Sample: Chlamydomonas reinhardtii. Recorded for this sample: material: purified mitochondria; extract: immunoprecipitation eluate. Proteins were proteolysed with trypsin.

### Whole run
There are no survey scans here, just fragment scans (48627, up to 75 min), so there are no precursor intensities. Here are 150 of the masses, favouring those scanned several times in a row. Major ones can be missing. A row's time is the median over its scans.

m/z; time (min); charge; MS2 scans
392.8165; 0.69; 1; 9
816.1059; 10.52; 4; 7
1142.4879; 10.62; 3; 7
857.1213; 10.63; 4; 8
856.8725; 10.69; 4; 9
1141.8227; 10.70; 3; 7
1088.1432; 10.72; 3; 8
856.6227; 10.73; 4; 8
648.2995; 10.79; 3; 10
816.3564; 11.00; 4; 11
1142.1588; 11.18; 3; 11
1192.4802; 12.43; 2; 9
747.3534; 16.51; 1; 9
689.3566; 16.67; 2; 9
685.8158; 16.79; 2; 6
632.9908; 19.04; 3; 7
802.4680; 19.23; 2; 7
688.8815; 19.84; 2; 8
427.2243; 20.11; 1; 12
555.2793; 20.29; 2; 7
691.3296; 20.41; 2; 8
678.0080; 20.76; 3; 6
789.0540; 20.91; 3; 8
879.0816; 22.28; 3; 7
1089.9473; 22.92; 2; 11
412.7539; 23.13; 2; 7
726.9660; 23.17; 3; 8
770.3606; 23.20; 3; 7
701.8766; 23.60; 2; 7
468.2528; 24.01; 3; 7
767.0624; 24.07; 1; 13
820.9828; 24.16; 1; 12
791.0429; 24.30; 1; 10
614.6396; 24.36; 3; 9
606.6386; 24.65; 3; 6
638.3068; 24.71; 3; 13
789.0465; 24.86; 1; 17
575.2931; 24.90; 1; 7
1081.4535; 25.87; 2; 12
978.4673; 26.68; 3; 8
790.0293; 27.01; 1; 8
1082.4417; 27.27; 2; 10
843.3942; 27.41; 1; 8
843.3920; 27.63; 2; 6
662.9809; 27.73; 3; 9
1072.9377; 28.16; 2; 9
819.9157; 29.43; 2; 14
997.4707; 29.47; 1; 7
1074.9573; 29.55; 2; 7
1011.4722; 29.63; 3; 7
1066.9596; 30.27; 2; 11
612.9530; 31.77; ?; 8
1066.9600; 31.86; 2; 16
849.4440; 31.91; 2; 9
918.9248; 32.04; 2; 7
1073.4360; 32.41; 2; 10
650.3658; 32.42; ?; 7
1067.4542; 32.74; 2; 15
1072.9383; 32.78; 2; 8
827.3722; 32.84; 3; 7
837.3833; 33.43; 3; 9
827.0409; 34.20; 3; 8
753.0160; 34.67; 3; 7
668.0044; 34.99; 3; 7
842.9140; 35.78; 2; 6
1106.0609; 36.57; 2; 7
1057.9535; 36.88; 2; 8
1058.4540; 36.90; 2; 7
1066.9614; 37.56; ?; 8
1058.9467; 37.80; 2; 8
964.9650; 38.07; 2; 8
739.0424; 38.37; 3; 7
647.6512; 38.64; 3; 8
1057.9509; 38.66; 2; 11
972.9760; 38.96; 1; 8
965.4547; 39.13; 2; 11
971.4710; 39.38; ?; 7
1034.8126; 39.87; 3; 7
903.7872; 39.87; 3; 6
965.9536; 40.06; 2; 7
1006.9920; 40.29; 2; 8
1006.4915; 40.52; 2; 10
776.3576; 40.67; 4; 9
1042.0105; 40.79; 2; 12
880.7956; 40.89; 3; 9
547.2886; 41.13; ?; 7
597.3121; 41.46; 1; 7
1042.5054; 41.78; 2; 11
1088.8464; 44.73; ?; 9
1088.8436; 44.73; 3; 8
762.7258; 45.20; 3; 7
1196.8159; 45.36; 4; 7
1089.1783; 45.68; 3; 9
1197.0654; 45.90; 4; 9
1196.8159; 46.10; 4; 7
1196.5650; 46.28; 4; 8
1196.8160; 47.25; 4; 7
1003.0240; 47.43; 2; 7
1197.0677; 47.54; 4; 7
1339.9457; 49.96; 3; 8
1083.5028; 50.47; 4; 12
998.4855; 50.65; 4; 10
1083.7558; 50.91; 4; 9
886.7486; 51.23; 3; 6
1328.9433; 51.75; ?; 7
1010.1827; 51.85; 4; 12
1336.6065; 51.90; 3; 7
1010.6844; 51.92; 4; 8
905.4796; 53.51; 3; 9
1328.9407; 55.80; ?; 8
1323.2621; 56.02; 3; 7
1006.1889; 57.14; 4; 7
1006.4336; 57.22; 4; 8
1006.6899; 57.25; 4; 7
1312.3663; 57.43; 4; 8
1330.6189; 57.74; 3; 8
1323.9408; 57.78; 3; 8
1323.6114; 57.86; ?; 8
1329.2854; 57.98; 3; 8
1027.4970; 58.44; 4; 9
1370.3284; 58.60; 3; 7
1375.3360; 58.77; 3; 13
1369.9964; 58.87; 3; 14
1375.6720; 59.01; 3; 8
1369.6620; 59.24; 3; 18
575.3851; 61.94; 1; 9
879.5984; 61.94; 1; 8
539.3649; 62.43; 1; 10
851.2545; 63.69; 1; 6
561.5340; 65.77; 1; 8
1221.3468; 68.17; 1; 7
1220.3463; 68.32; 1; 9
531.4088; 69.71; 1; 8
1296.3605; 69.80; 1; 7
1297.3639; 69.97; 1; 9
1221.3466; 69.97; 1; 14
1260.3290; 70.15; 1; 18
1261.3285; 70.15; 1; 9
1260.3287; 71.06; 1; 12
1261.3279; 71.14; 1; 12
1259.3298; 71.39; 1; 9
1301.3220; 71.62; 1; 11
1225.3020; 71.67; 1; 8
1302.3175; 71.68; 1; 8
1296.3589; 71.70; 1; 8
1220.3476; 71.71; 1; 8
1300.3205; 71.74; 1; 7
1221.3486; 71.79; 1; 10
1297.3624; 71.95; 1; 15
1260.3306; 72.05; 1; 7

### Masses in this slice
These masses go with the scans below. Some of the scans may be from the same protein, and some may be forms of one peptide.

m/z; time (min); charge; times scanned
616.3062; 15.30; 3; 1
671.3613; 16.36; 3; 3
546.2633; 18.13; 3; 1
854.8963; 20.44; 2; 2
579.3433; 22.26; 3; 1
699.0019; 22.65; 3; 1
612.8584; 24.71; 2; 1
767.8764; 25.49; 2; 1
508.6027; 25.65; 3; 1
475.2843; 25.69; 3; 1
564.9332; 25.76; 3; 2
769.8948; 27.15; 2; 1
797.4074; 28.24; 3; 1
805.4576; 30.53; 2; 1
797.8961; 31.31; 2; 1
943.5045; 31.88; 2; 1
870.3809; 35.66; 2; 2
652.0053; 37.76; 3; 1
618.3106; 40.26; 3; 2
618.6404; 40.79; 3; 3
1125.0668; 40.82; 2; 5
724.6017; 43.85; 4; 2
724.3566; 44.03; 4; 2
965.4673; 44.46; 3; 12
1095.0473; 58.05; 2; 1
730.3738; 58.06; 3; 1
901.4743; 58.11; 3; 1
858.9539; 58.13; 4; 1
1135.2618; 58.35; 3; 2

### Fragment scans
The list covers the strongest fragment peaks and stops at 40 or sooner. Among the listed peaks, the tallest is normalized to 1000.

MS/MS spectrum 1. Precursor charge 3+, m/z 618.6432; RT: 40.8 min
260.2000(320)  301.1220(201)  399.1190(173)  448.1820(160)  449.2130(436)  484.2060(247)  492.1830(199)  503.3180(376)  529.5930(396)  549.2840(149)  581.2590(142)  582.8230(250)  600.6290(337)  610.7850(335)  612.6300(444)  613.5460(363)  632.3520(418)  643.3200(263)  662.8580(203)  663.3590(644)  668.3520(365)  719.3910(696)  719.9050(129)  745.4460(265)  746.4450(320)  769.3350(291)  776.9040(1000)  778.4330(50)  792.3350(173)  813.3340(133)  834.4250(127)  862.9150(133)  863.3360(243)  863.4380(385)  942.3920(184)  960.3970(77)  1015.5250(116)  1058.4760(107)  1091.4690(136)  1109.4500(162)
Proposed peptide: EGN(deam)DLYREMIESGVIK
Confidence: good
Alternative assignments: EGNDLYREMIESGVIK via the M+1 peak [speculative]
Either deamidation, or the instrument picked a heavier isotope.
From: ATP synthase subunit beta, mitochondrial (ATP2, P38482)
Fragment assignments for the first candidate:
y2+: 260.2000
b4-H2O+: 399.1190
internal YRE: 449.2130
y5+: 503.3180
precursor-H2O+++: 612.6300
y6+: 632.3520
y11++: 662.8580
y12++: 719.3910
y7+: 745.4460
y13++: 776.9040
y14++: 834.4250
y15++: 862.9150
b8-H2O+: 960.3970
b9+: 1109.4500

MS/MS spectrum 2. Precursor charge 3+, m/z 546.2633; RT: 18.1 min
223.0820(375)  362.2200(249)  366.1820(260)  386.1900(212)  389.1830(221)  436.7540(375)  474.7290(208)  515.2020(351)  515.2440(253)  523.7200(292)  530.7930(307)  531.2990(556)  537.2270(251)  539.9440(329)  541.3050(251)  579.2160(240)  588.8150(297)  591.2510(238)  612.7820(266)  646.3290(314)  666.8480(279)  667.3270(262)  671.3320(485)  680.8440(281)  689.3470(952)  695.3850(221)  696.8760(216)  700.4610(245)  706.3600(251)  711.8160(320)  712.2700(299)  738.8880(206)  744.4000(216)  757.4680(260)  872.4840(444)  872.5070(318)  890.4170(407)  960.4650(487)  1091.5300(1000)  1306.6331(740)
Proposed peptide: C(cam)VAMDSTDGLVRGQK
Confidence: good
From: ATP synthase subunit beta, mitochondrial (ATP2, P38482)
Fragment assignments:
y8++: 436.7540
y10++: 530.7930
y13++: 689.3470
y14++: 738.8880
y7+: 757.4680
y8+: 872.4840
y12+: 1306.6331

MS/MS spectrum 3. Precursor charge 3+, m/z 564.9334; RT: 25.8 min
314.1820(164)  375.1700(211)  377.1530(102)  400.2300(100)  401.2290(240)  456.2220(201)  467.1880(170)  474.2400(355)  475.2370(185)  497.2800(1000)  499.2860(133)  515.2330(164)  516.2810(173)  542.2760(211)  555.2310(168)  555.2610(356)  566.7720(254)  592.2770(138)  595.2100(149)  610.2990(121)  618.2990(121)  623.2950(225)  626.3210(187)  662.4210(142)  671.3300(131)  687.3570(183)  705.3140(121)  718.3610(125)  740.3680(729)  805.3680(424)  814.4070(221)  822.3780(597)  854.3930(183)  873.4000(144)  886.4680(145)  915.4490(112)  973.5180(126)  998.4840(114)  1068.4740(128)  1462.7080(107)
Proposed peptide: C(cam)TLVYGQMNEPPGAR
Confidence: firm
From: ATP synthase subunit beta, mitochondrial (ATP2, P38482)
Fragment assignments:
b3+: 375.1700
y4+: 400.2300
b4-H2O+: 456.2220
b4+: 474.2400
y5+: 497.2800
y6+: 626.3210
y7+: 740.3680
b7-NH3+: 805.3680
b7+: 822.3780
y8-NH3+: 854.3930

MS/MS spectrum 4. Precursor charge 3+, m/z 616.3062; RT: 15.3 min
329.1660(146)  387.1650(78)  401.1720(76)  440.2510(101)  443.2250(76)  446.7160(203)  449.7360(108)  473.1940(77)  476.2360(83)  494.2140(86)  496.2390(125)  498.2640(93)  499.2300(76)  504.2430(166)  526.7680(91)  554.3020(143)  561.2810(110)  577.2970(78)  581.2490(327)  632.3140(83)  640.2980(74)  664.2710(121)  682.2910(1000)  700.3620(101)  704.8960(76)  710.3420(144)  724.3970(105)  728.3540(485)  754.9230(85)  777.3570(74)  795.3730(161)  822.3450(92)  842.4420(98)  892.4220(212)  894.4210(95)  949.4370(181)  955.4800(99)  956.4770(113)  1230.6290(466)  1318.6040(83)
Proposed peptide: QKAEEAAIGGPITSSGGHH
Confidence: good
From: Uncharacterized protein (CHLRE_03g206450v5, A0A2K3DYZ8)
Fragment assignments:
b6++: 329.1660
y9++: 446.7160
b9++: 449.7360
y5+: 494.2140
b11++: 526.7680
y6+: 581.2490
b6-NH3+: 640.2980
y7-H2O+: 664.2710
y7+: 682.2910
a7+: 700.3620
b7-H2O+: 710.3420
b7+: 728.3540
y8-H2O+: 777.3570
y8+: 795.3730
y9+: 892.4220
y10+: 949.4370
b10+: 955.4800
b10+ iso1: 956.4770

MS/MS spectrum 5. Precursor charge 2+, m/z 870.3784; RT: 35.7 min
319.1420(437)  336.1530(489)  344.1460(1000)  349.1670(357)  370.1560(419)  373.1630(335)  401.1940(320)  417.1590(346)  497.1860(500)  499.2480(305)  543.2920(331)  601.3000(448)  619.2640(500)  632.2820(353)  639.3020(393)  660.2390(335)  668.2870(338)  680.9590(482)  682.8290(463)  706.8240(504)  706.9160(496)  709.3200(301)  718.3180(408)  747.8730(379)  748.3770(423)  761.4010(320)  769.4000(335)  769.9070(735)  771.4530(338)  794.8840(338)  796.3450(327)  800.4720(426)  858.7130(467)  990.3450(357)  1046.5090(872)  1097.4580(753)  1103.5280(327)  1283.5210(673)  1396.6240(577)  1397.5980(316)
Proposed peptide: DEVIDADDSLEEDFK
Confidence: tentative
From: ATP synthase subunit beta, mitochondrial (ATP2, P38482), if the peptide is right
Fragment assignments:
b3+: 344.1460
y9+: 1097.4580
y11+: 1283.5210
y12+: 1396.6240

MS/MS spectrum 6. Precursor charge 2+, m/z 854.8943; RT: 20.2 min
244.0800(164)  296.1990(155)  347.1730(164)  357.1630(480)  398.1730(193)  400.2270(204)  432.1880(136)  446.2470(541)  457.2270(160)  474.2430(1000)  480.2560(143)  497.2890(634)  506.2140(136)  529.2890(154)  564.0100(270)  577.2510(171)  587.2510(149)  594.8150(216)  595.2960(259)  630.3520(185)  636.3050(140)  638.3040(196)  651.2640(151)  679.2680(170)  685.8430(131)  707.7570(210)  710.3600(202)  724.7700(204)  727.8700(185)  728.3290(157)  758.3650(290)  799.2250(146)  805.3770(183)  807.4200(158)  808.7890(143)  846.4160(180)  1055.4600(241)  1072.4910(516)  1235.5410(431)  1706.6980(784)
Against scan 3, the neutral mass is about 16.00 Da heavier. Shared peaks include that scan's b4+, y4+ and y5+.
Proposed peptide: C(cam)TLVYGQM(ox)NEPPGAR
Confidence: good
From: ATP synthase subunit beta, mitochondrial (ATP2, P38482)
Fragment assignments:
b2-H2O+: 244.0800
a3+: 347.1730
b3-H2O+: 357.1630
y4+: 400.2270
a4+: 446.2470
b4+: 474.2430
y5-NH3+: 480.2560
y5+: 497.2890
y10-NH3+: 1055.4600
y10+: 1072.4910
y11+: 1235.5410

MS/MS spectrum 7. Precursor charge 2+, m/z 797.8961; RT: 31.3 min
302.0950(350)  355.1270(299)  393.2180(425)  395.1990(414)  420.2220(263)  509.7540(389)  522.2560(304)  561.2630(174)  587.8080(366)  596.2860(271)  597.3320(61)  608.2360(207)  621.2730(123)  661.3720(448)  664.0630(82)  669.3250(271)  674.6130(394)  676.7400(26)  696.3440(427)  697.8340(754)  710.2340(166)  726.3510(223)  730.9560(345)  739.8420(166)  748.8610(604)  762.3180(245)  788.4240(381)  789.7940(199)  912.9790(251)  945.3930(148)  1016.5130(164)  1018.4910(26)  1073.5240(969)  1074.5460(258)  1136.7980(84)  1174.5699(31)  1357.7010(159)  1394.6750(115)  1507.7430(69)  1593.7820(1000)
Proposed peptide: VTGYTGPEELGAC(cam)LK
Confidence: firm
From: malate dehydrogenase (MDH2, P93106)
Fragment assignments:
y3+: 420.2220
b5+: 522.2560
b6-H2O+: 561.2630
y6+: 661.3720
y12++: 669.3250
y13++: 697.8340
y14-NH3++: 739.8420
y9+: 1016.5130
y10+: 1073.5240
y11+: 1174.5699
y13+: 1394.6750

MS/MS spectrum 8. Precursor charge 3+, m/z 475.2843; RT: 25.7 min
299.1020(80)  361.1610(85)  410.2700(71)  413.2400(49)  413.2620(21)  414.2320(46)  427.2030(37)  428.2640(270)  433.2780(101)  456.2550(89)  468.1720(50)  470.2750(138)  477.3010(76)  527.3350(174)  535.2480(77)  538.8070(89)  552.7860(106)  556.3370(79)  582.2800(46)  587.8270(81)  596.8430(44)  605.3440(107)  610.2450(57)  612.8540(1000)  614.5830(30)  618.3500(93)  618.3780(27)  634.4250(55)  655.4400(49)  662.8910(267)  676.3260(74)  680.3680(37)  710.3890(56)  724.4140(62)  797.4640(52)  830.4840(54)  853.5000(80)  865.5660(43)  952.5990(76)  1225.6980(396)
Proposed peptide: VVNTGSPIKVPVGR via the M+1 peak
Confidence: fair
Alternative assignments: VVN(deam)TGSPIKVPVGR [speculative]
Either deamidation, or the instrument picked a heavier isotope.
From: ATP synthase subunit beta, mitochondrial (ATP2, P38482)
Fragment assignments for the first candidate:
b4+: 414.2320
y4+: 428.2640
y8++: 433.2780
y5+: 527.3350
y12++: 612.8540
y8+: 865.5660
y9+: 952.5990

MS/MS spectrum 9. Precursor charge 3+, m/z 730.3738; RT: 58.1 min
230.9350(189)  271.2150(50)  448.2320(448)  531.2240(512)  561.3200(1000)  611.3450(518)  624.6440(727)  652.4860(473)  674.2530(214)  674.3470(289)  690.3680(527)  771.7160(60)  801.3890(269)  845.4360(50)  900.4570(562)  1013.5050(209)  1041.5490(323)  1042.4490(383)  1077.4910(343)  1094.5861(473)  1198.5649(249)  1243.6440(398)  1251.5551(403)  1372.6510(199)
Proposed peptide: VLEQGLMEVLEEEELAAMR
Confidence: good
From: Flagellar radial spoke protein 3 (RSP3, P12759)
Fragment assignments:
y4+: 448.2320
y5+: 561.3200
y6+: 690.3680
y7-H2O+: 801.3890
b8+: 900.4570
y9+: 1077.4910
b10-H2O+: 1094.5861

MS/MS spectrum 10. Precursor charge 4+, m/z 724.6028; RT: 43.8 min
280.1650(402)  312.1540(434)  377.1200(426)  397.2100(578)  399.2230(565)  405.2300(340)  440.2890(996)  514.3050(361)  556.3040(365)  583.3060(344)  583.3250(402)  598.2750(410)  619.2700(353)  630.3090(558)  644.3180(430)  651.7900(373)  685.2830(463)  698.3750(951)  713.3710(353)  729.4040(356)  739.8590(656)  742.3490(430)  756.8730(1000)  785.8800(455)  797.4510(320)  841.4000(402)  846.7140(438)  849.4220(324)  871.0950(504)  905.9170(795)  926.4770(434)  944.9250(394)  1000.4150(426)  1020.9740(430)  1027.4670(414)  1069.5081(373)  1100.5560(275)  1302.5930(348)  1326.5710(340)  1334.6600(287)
Proposed peptide: IMNVIGEPVDEQGPIEC(cam)SEVWSIHR via the M+1 peak
Confidence: good
From: ATP synthase subunit beta, mitochondrial (ATP2, P38482)
Fragment assignments:
internal PVD: 312.1540
internal IGEP: 397.2100
y6++: 399.2230
y10++: 651.7900
y5+: 698.3750
y12++: 756.8730
y6+: 797.4510
y14++: 849.4220
y7+: 926.4770
y17++: 1020.9740
y18++: 1069.5081
y10+: 1302.5930

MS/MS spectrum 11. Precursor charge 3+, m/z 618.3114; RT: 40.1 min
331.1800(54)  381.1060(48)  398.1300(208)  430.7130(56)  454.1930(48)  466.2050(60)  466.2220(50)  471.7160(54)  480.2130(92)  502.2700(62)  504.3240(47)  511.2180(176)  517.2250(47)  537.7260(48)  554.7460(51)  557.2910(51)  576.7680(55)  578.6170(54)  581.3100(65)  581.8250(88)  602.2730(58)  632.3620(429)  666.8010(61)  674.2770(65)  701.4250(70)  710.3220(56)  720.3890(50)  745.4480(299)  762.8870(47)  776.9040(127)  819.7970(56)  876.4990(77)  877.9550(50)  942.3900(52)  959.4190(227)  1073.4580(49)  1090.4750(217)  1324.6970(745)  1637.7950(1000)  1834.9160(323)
Against scan 1, this peptide measures about 1.00 Da lighter. The peaks in common include scan 1's y6+, y7+ and y13++.
Proposed peptide: EGNDLYREMIESGVIK
Confidence: good
From: ATP synthase subunit beta, mitochondrial (ATP2, P38482)
Fragment assignments:
b4-H2O+: 398.1300
b8-H2O++: 480.2130
b5-H2O+: 511.2180
b9++: 554.7460
y10++: 581.3100
b10-H2O++: 602.2730
y6+: 632.3620
b11-H2O++: 666.8010
b6-H2O+: 674.2770
b12-H2O++: 710.3220
y7+: 745.4480
y13++: 776.9040
y8+: 876.4990
b8-H2O+: 959.4190
b9-H2O+: 1090.4750
y11+: 1324.6970

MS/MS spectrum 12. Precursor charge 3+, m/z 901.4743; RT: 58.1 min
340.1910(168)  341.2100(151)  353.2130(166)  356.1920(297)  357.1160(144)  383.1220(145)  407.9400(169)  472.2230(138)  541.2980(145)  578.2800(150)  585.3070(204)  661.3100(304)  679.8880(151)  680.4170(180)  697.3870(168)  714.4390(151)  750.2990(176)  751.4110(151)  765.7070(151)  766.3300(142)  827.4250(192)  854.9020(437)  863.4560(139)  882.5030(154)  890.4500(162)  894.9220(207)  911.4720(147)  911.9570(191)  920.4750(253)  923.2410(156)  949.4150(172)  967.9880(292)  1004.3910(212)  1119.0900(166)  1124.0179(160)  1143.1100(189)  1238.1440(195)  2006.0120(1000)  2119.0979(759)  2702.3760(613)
Proposed peptide: NLQDIIAILGM(ox)DELSEEDKLTVAR
Confidence: good
From: ATP synthase subunit beta, mitochondrial (ATP2, P38482)
Fragment assignments:
b3+: 356.1920
b6+: 697.3870
y15++: 854.9020
y23+++: 863.4560
y17++: 967.9880
y22++: 1238.1440
y18+: 2006.0120
y19+: 2119.0979
precursor+: 2702.3760

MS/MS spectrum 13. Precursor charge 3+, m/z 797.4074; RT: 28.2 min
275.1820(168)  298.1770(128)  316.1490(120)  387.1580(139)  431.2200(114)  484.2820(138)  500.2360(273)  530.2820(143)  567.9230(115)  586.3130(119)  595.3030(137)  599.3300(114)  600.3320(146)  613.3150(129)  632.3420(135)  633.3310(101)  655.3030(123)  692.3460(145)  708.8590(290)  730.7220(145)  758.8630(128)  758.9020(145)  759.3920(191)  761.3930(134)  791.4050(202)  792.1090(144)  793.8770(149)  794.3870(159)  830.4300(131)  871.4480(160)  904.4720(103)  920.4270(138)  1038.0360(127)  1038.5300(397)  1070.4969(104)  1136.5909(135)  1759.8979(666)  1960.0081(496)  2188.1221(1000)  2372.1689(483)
Proposed peptide: TTLDSLTAATSENQQLKGQVER
Confidence: good
From: Uncharacterized protein (CHLRE_03g196900v5, A8IWT7)
Fragment assignments:
b3-H2O+: 298.1770
b4+: 431.2200
b5-H2O+: 500.2360
y10++: 600.3320
b6-H2O+: 613.3150
y13++: 758.9020
precursor-H2O+++: 791.4050
y16-H2O++: 871.4480
y19++: 1038.0360
y21-NH3++: 1136.5909
y16+: 1759.8979
y18+: 1960.0081
y20+: 2188.1221

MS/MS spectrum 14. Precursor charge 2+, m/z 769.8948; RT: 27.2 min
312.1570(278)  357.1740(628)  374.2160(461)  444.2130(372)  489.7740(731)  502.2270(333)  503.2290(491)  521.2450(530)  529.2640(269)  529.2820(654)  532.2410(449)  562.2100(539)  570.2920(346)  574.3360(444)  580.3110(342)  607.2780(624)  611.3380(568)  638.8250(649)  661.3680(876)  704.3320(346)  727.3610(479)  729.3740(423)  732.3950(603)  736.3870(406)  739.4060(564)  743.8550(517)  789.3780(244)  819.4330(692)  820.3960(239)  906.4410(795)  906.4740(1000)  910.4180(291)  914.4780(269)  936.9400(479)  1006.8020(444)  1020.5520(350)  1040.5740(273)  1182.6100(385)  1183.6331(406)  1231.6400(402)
Proposed peptide: NLEYLSSASTVQAR
Confidence: firm
From: L-lactate oxidase (CHLRE_03g171300v5, F8WQN2)
Fragment assignments:
b3+: 357.1740
y3+: 374.2160
b4-H2O+: 502.2270
y5+: 574.3360
y6+: 661.3680
y7+: 732.3950
b7-H2O+: 789.3780
y8+: 819.4330
y9+: 906.4740
y11+: 1182.6100

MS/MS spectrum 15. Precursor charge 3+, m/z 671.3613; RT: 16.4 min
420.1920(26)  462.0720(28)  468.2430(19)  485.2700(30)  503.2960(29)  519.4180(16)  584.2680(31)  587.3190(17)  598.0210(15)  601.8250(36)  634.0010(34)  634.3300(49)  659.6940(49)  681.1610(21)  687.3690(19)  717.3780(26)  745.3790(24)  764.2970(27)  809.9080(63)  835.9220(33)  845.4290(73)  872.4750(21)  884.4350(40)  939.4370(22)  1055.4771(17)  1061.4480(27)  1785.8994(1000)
Proposed peptide: ILPADATQTQTKGPSPASTK
Confidence: tentative
From: Flagellar radial spoke protein 3 (RSP3, P12759), if the peptide is right
Fragment assignments:
y5-H2O+: 485.2700
internal PADATQ: 584.2680
y12++: 601.8250
y7+: 687.3690
y17-H2O++: 835.9220
y9+: 872.4750
y18-H2O++: 884.4350
y18+: 1785.8994

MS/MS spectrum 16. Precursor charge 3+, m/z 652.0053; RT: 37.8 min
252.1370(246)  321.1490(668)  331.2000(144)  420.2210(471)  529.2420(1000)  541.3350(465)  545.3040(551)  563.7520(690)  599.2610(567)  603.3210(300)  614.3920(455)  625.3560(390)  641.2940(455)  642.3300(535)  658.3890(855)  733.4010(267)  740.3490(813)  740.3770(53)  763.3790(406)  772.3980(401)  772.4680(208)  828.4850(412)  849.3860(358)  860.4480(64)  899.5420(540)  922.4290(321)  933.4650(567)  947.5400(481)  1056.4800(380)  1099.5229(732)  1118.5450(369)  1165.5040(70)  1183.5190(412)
Proposed peptide: HTTTAEVDEAAGLIVAEAR
Confidence: good
From: Aminotransferase class V domain-containing protein (CHLRE_07g322000v5, A0A2K3DJ46)
Fragment assignments:
b6++: 321.1490
y5+: 545.3040
b11++: 563.7520
b6+: 641.2940
y6+: 658.3890
b7+: 740.3490
y8+: 828.4850
y9+: 899.5420
b12-H2O+: 1165.5040
b12+: 1183.5190

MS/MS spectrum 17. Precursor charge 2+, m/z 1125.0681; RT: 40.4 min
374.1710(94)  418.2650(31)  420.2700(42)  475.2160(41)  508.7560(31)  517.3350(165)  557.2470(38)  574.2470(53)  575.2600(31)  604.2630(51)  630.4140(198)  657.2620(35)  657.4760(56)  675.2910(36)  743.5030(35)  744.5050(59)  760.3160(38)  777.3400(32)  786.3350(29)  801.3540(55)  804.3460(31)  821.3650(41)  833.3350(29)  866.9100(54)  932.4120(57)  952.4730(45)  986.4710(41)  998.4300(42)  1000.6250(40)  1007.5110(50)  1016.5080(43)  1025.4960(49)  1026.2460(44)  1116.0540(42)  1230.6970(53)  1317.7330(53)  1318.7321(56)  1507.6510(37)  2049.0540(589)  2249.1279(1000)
Proposed peptide: EAPEFTEQSTEQEILVTGIK
Confidence: firm
From: ATP synthase subunit beta, mitochondrial (ATP2, P38482)
Fragment assignments:
internal PEF: 374.1710
y4+: 418.2650
internal PEFT: 475.2160
y5+: 517.3350
b5+: 574.2470
internal PEFTE: 604.2630
y6+: 630.4140
b6+: 675.2910
y7+: 743.5030
b7-H2O+: 786.3350
b7+: 804.3460
b8+: 932.4120
y18-NH3++: 1016.5080
precursor-H2O++: 1116.0540
y11+: 1230.6970
y12+: 1317.7330
y12+ iso1: 1318.7321
y18+: 2049.0540
precursor+: 2249.1279

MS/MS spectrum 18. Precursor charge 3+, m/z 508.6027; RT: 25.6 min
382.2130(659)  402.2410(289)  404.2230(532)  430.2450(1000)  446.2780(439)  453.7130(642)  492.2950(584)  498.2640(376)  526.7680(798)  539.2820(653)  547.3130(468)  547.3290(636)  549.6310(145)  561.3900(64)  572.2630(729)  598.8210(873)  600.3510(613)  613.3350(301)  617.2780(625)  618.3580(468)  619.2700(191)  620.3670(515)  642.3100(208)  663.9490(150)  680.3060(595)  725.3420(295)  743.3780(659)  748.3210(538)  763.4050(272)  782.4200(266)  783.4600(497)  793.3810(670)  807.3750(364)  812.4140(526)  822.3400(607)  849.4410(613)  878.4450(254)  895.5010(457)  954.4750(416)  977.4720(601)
Proposed peptide: AMKVPTDYATGTLR
Confidence: good
From: Aminotransferase class V domain-containing protein (CHLRE_07g322000v5, A0A2K3DJ46)
Fragment assignments:
y7-H2O++: 382.2130
b4+: 430.2450
y4+: 446.2780
y5+: 547.3130
y6-H2O+: 600.3510
y6+: 618.3580
b7+: 743.3780
y7-H2O+: 763.4050
y8-H2O+: 878.4450
b9+: 977.4720

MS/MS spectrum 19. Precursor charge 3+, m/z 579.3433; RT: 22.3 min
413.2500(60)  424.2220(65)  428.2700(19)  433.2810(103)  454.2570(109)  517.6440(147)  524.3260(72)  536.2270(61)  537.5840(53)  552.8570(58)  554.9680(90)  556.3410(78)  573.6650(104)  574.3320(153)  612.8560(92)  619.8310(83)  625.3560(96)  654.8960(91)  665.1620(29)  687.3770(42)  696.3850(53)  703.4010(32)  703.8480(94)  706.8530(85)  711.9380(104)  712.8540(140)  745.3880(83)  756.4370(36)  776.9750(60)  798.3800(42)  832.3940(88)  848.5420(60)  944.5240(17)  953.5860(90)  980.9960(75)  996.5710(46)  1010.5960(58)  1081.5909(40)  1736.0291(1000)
Proposed peptide: GQKVVNTGSPIKVPVGR
Confidence: good
From: ATP synthase subunit beta, mitochondrial (ATP2, P38482)
Fragment assignments:
b4+: 413.2500
y4+: 428.2700
y8++: 433.2810
precursor-NH3+++: 573.6650
y12++: 612.8560
b13++: 654.8960
b14++: 703.4010
y14++: 711.9380
y8-NH3+: 848.5420
b11+: 1081.5909

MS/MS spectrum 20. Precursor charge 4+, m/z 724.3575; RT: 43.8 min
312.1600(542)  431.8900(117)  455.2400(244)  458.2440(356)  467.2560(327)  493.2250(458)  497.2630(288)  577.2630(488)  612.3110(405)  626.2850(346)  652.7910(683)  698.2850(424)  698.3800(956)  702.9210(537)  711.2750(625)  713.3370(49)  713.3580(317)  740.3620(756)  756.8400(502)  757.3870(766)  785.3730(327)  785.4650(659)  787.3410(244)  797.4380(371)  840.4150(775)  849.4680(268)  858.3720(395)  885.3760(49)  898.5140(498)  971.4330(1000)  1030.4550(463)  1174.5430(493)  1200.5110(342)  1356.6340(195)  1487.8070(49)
Proposed peptide: IMNVIGEPVDEQGPIEC(cam)SEVWSIHR
Confidence: good
From: ATP synthase subunit beta, mitochondrial (ATP2, P38482)
Fragment assignments:
y7-NH3++: 455.2400
b4+: 458.2440
y5+: 698.3800
y18+++: 713.3370
b7-NH3+: 740.3620
b7+: 757.3870
y13++: 785.3730
y6+: 797.4380
y14-H2O++: 840.4150
y16++: 971.4330

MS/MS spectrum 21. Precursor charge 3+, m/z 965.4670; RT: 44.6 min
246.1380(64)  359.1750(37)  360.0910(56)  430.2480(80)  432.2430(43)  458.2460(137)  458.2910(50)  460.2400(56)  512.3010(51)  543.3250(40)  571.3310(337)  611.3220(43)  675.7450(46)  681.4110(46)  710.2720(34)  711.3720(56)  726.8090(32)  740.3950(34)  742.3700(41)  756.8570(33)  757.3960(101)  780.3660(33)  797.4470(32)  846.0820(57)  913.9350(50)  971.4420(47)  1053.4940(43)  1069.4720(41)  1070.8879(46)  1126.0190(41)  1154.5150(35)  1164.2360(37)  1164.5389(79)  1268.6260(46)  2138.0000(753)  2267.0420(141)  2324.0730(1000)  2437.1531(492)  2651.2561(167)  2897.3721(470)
Same neutral mass as scan 20, at another charge. Shared peaks include scan 20's b4+, b7+, y6+ and y16++.
Proposed peptide: IMNVIGEPVDEQGPIEC(cam)SEVWSIHR
Confidence: good
From: ATP synthase subunit beta, mitochondrial (ATP2, P38482)
Fragment assignments:
b3+: 359.1750
a4+: 430.2480
b4+: 458.2460
y4+: 512.3010
b5+: 571.3310
b6-NH3+: 611.3220
y12++: 756.8570
b7+: 757.3960
y6+: 797.4470
y22+++: 846.0820
y15++: 913.9350
y16++: 971.4420
y22++: 1268.6260
y18+: 2138.0000
y19+: 2267.0420
y20+: 2324.0730
y21+: 2437.1531

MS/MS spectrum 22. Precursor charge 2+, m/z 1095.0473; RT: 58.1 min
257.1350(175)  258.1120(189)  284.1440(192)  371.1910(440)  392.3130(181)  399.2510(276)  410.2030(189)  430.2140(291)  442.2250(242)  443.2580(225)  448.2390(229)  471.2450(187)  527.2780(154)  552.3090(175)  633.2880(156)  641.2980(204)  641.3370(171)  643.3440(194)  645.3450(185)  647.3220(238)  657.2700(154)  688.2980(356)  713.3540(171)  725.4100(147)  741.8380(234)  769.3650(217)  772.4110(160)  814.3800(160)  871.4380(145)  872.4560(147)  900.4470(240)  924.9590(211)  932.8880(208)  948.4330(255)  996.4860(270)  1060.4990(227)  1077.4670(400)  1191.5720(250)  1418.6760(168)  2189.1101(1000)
The same neutral mass as scan 9, at another charge and at about the same time. The peaks in common include that scan's b8+, y4+ and y9+.
Proposed peptide: VLEQGLMEVLEEEELAAMR
Confidence: good
From: Flagellar radial spoke protein 3 (RSP3, P12759)
Fragment assignments:
y4+: 448.2390
b5+: 527.2780
b8+: 900.4470
y8+: 948.4330
y9+: 1077.4670
y12+: 1418.6760

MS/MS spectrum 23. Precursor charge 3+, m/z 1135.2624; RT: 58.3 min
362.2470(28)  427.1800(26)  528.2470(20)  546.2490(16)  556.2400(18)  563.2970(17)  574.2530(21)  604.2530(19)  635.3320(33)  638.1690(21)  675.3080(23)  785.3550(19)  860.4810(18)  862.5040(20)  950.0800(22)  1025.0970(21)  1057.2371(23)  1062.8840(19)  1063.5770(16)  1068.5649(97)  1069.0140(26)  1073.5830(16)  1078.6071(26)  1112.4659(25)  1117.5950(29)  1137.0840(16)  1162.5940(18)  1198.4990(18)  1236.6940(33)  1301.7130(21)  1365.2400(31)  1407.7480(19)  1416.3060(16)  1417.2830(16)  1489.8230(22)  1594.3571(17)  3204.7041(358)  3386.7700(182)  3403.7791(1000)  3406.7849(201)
Proposed peptide: EAPEFTEQSTEQEILVTGIKVVDLLAPYQR
Confidence: tentative
From: ATP synthase subunit beta, mitochondrial (ATP2, P38482), if the peptide is right
Fragment assignments:
b4+: 427.1800
b5-H2O+: 556.2400
y4+: 563.2970
b5+: 574.2530
b6+: 675.3080
y28+++: 1068.5649
y22++: 1236.6940
y24++: 1365.2400
precursor+: 3403.7791

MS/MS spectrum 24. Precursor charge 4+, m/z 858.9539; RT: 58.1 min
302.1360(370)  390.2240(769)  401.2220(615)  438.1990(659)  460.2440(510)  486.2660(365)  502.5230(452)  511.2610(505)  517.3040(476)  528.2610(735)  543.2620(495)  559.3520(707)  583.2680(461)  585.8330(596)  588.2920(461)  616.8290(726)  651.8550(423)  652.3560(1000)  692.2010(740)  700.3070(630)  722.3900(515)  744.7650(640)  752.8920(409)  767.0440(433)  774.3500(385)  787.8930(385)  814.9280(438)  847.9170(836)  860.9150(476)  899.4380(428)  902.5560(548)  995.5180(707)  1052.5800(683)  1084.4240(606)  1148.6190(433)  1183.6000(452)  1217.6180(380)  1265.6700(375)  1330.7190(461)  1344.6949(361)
Proposed peptide: VLQDYKNLQDIIAILGMDELSEEDKLTVAR
Confidence: tentative
From: ATP synthase subunit beta, mitochondrial (ATP2, P38482), if the peptide is right
Fragment assignments:
y5+: 559.3520
b12++: 722.3900
y13++: 752.8920
y18++: 995.5180
b10+: 1217.6180
b11+: 1330.7190

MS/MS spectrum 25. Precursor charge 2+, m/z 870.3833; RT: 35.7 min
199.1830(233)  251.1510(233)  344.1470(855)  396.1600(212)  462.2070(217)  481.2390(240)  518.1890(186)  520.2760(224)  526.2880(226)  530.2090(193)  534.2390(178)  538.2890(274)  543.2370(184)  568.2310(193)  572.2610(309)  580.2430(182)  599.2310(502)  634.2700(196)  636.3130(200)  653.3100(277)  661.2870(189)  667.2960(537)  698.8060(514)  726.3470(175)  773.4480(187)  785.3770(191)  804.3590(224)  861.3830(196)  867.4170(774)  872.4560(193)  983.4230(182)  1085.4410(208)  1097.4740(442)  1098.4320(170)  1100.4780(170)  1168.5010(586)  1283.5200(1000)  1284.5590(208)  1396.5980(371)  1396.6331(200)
Proposed peptide: DEVIDADDSLEEDFK
Confidence: good
From: ATP synthase subunit beta, mitochondrial (ATP2, P38482)
Fragment assignments:
b3+: 344.1470
b5+: 572.2610
y5+: 667.2960
y12++: 698.8060
y14-NH3++: 804.3590
precursor-H2O++: 861.3830
y7+: 867.4170
y9+: 1097.4740
y10+: 1168.5010
y11+: 1283.5200
y12+: 1396.5980

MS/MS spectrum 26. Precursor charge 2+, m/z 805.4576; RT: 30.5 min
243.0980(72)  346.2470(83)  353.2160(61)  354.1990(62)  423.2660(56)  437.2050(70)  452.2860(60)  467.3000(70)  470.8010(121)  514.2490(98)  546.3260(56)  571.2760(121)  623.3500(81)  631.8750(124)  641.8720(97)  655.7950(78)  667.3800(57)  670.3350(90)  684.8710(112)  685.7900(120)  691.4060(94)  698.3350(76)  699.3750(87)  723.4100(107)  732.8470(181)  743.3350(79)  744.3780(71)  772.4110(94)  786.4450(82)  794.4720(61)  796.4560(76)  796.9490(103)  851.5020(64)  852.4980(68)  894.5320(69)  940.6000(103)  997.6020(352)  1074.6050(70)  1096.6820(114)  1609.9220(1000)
Proposed peptide: EVVDAVGPVVVEAAKK
Confidence: good
From: Calcium sensing receptor (CaS, Q75T33)
Fragment assignments:
y3+: 346.2470
internal VGPV: 353.2160
y9++: 470.8010
b5+: 514.2490
y5+: 546.3260
y13++: 641.8720
b7+: 670.3350
y14++: 691.4060
b15-H2O++: 723.4100
precursor-H2O++: 796.4560
precursor-NH3++: 796.9490
y9+: 940.6000
y10+: 997.6020
y11+: 1096.6820
precursor+: 1609.9220

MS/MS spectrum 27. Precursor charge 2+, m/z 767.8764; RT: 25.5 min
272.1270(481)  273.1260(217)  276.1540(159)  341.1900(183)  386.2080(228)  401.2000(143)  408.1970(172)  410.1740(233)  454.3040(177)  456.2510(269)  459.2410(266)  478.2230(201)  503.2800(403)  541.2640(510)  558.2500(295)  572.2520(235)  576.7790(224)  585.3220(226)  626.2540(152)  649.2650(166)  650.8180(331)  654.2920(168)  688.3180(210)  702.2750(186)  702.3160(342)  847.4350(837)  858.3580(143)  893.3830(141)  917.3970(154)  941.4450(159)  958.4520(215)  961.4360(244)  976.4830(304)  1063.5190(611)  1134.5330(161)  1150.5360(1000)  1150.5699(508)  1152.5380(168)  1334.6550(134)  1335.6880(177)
Proposed peptide: AEAISSENMVLNEK
Confidence: firm
From: ATP synthase subunit beta, mitochondrial (ATP2, P38482)
Fragment assignments:
b3+: 272.1270
y2+: 276.1540
y4+: 503.2800
b6-H2O+: 541.2640
y5-NH3+: 585.3220
b7+: 688.3180
y7+: 847.4350
y8-H2O+: 958.4520
y8+: 976.4830
y9+: 1063.5190
y10+: 1150.5360
y12+: 1334.6550

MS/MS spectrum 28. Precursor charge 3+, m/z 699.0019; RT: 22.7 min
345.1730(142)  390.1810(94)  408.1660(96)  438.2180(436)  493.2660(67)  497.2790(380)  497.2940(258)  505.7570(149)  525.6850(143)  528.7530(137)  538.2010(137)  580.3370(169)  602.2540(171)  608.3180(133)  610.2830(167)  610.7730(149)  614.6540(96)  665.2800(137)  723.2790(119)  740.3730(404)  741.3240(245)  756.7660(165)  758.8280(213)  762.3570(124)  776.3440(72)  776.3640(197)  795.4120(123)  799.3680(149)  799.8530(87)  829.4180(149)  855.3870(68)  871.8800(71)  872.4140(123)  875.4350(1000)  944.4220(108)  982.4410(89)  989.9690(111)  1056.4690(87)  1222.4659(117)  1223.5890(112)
Proposed peptide: GESKC(cam)TLVYGQMNEPPGAR via the M+1 peak
Confidence: good
From: ATP synthase subunit beta, mitochondrial (ATP2, P38482)
Fragment assignments:
internal KC(cam)T: 390.1810
b8++: 438.2180
y5+: 497.2790
y10++: 528.7530
y6-H2O+: 608.3180
y11++: 610.2830
y7+: 740.3730
b7+: 776.3640
b14++: 799.3680
b8+: 875.4350
y9-NH3+: 982.4410
y10+: 1056.4690
b11+: 1223.5890

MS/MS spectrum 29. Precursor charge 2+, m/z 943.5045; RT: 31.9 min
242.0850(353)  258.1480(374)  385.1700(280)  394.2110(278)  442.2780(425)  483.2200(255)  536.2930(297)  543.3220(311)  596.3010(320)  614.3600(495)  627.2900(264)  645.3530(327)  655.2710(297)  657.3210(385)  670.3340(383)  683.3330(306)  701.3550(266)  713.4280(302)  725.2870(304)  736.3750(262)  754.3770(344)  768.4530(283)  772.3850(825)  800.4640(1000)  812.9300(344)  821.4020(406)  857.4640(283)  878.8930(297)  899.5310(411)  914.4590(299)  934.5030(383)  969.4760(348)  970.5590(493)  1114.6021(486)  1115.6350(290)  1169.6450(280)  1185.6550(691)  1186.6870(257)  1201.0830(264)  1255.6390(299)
Proposed peptide: TAGTVGDVAGSAVSVATPVAR
Confidence: firm
From: Calcium sensing receptor (CaS, Q75T33)
Fragment assignments:
y4+: 442.2780
y5+: 543.3220
y6+: 614.3600
b8-H2O+: 683.3330
b8+: 701.3550
y7+: 713.4280
b9-H2O+: 754.3770
b9+: 772.3850
y8+: 800.4640
y19++: 857.4640
y9+: 899.5310
precursor-H2O++: 934.5030
b12-H2O+: 969.4760
y10+: 970.5590
y12+: 1114.6021
y13+: 1185.6550

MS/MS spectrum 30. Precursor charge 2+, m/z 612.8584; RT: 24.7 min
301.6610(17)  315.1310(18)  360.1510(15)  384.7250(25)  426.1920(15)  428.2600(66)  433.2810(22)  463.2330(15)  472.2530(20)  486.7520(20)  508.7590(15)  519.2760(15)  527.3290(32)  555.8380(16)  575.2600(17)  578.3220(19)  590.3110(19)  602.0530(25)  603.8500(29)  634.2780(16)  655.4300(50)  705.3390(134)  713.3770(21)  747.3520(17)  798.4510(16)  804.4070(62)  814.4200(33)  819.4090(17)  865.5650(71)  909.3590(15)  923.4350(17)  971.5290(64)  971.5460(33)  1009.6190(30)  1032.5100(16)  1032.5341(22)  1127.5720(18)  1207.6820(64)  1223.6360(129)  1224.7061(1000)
Proposed peptide: NTGSPIKVPVGR
Confidence: good
From: ATP synthase subunit beta, mitochondrial (ATP2, P38482)
Fragment assignments:
b4+: 360.1510
y4+: 428.2600
y8++: 433.2810
y5+: 527.3290
y11++: 555.8380
precursor-H2O++: 603.8500
y6+: 655.4300
y8+: 865.5650
y10+: 1009.6190
precursor+: 1224.7061

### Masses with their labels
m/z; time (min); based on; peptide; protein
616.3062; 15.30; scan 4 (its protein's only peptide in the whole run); QKAEEAAIGGPITSSGGHH; Uncharacterized protein (A0A2K3DYZ8) (rests on one peptide)
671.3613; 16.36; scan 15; ILPADATQTQTKGPSPASTK (uncertain); RSP3, if the peptide is right
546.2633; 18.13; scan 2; C(cam)VAMDSTDGLVRGQK; ATP2
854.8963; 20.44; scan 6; C(cam)TLVYGQM(ox)NEPPGAR; ATP2
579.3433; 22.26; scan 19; GQKVVNTGSPIKVPVGR; ATP2
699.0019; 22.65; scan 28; GESKC(cam)TLVYGQMNEPPGAR via the M+1 peak; ATP2
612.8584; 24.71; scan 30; NTGSPIKVPVGR; ATP2
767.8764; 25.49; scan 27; AEAISSENMVLNEK; ATP2
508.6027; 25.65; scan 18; AMKVPTDYATGTLR; Aminotransferase class V domain-containing protein (A0A2K3DJ46)
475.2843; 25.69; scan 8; VVNTGSPIKVPVGR via the M+1 peak (uncertain); ATP2
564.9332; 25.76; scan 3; C(cam)TLVYGQMNEPPGAR; ATP2
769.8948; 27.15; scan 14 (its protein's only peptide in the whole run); NLEYLSSASTVQAR; CHLRE_03g171300v5 (rests on one peptide)
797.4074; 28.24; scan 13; TTLDSLTAATSENQQLKGQVER; Uncharacterized protein (A8IWT7)
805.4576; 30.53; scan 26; EVVDAVGPVVVEAAKK; CaS
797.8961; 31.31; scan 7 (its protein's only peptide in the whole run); VTGYTGPEELGAC(cam)LK; MDH2 (rests on one peptide)
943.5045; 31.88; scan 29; TAGTVGDVAGSAVSVATPVAR; CaS
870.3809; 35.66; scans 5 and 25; DEVIDADDSLEEDFK; ATP2
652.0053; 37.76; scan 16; HTTTAEVDEAAGLIVAEAR; Aminotransferase class V domain-containing protein (A0A2K3DJ46)
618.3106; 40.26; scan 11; EGNDLYREMIESGVIK; ATP2
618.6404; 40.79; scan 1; EGN(deam)DLYREMIESGVIK; ATP2
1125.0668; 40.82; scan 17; EAPEFTEQSTEQEILVTGIK; ATP2
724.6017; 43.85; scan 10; IMNVIGEPVDEQGPIEC(cam)SEVWSIHR via the M+1 peak; ATP2
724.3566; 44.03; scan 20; IMNVIGEPVDEQGPIEC(cam)SEVWSIHR; ATP2
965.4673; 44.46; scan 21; IMNVIGEPVDEQGPIEC(cam)SEVWSIHR; ATP2
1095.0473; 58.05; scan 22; VLEQGLMEVLEEEELAAMR; RSP3
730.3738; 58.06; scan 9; VLEQGLMEVLEEEELAAMR; RSP3
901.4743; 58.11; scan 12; NLQDIIAILGM(ox)DELSEEDKLTVAR; ATP2
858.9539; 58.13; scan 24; VLQDYKNLQDIIAILGMDELSEEDKLTVAR (uncertain); ATP2, if the peptide is right
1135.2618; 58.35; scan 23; EAPEFTEQSTEQEILVTGIKVVDLLAPYQR (uncertain); ATP2, if the peptide is right

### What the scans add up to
- Scans 1, 2, 3, 6, 8, 10, 11, 12, 17, 19, 20, 21, 25, 27, 28 and 30: 12 peptides of ATP synthase subunit beta, mitochondrial (ATP2, P38482). These scans cover residues 87-115, 121-165, 219-234, 240-258, 412-435 and 537-565 of its 574 residues. Scans 5, 23 and 24 may belong here too.
- Scans 16 and 18: 2 peptides of Aminotransferase class V domain-containing protein (CHLRE_07g322000v5, A0A2K3DJ46). These scans cover residues 447-460 and 466-484 of its 491 residues.
- Scans 26 and 29: 2 peptides of Calcium sensing receptor (CaS, Q75T33). These scans cover residues 102-117 and 154-174 of its 378 residues.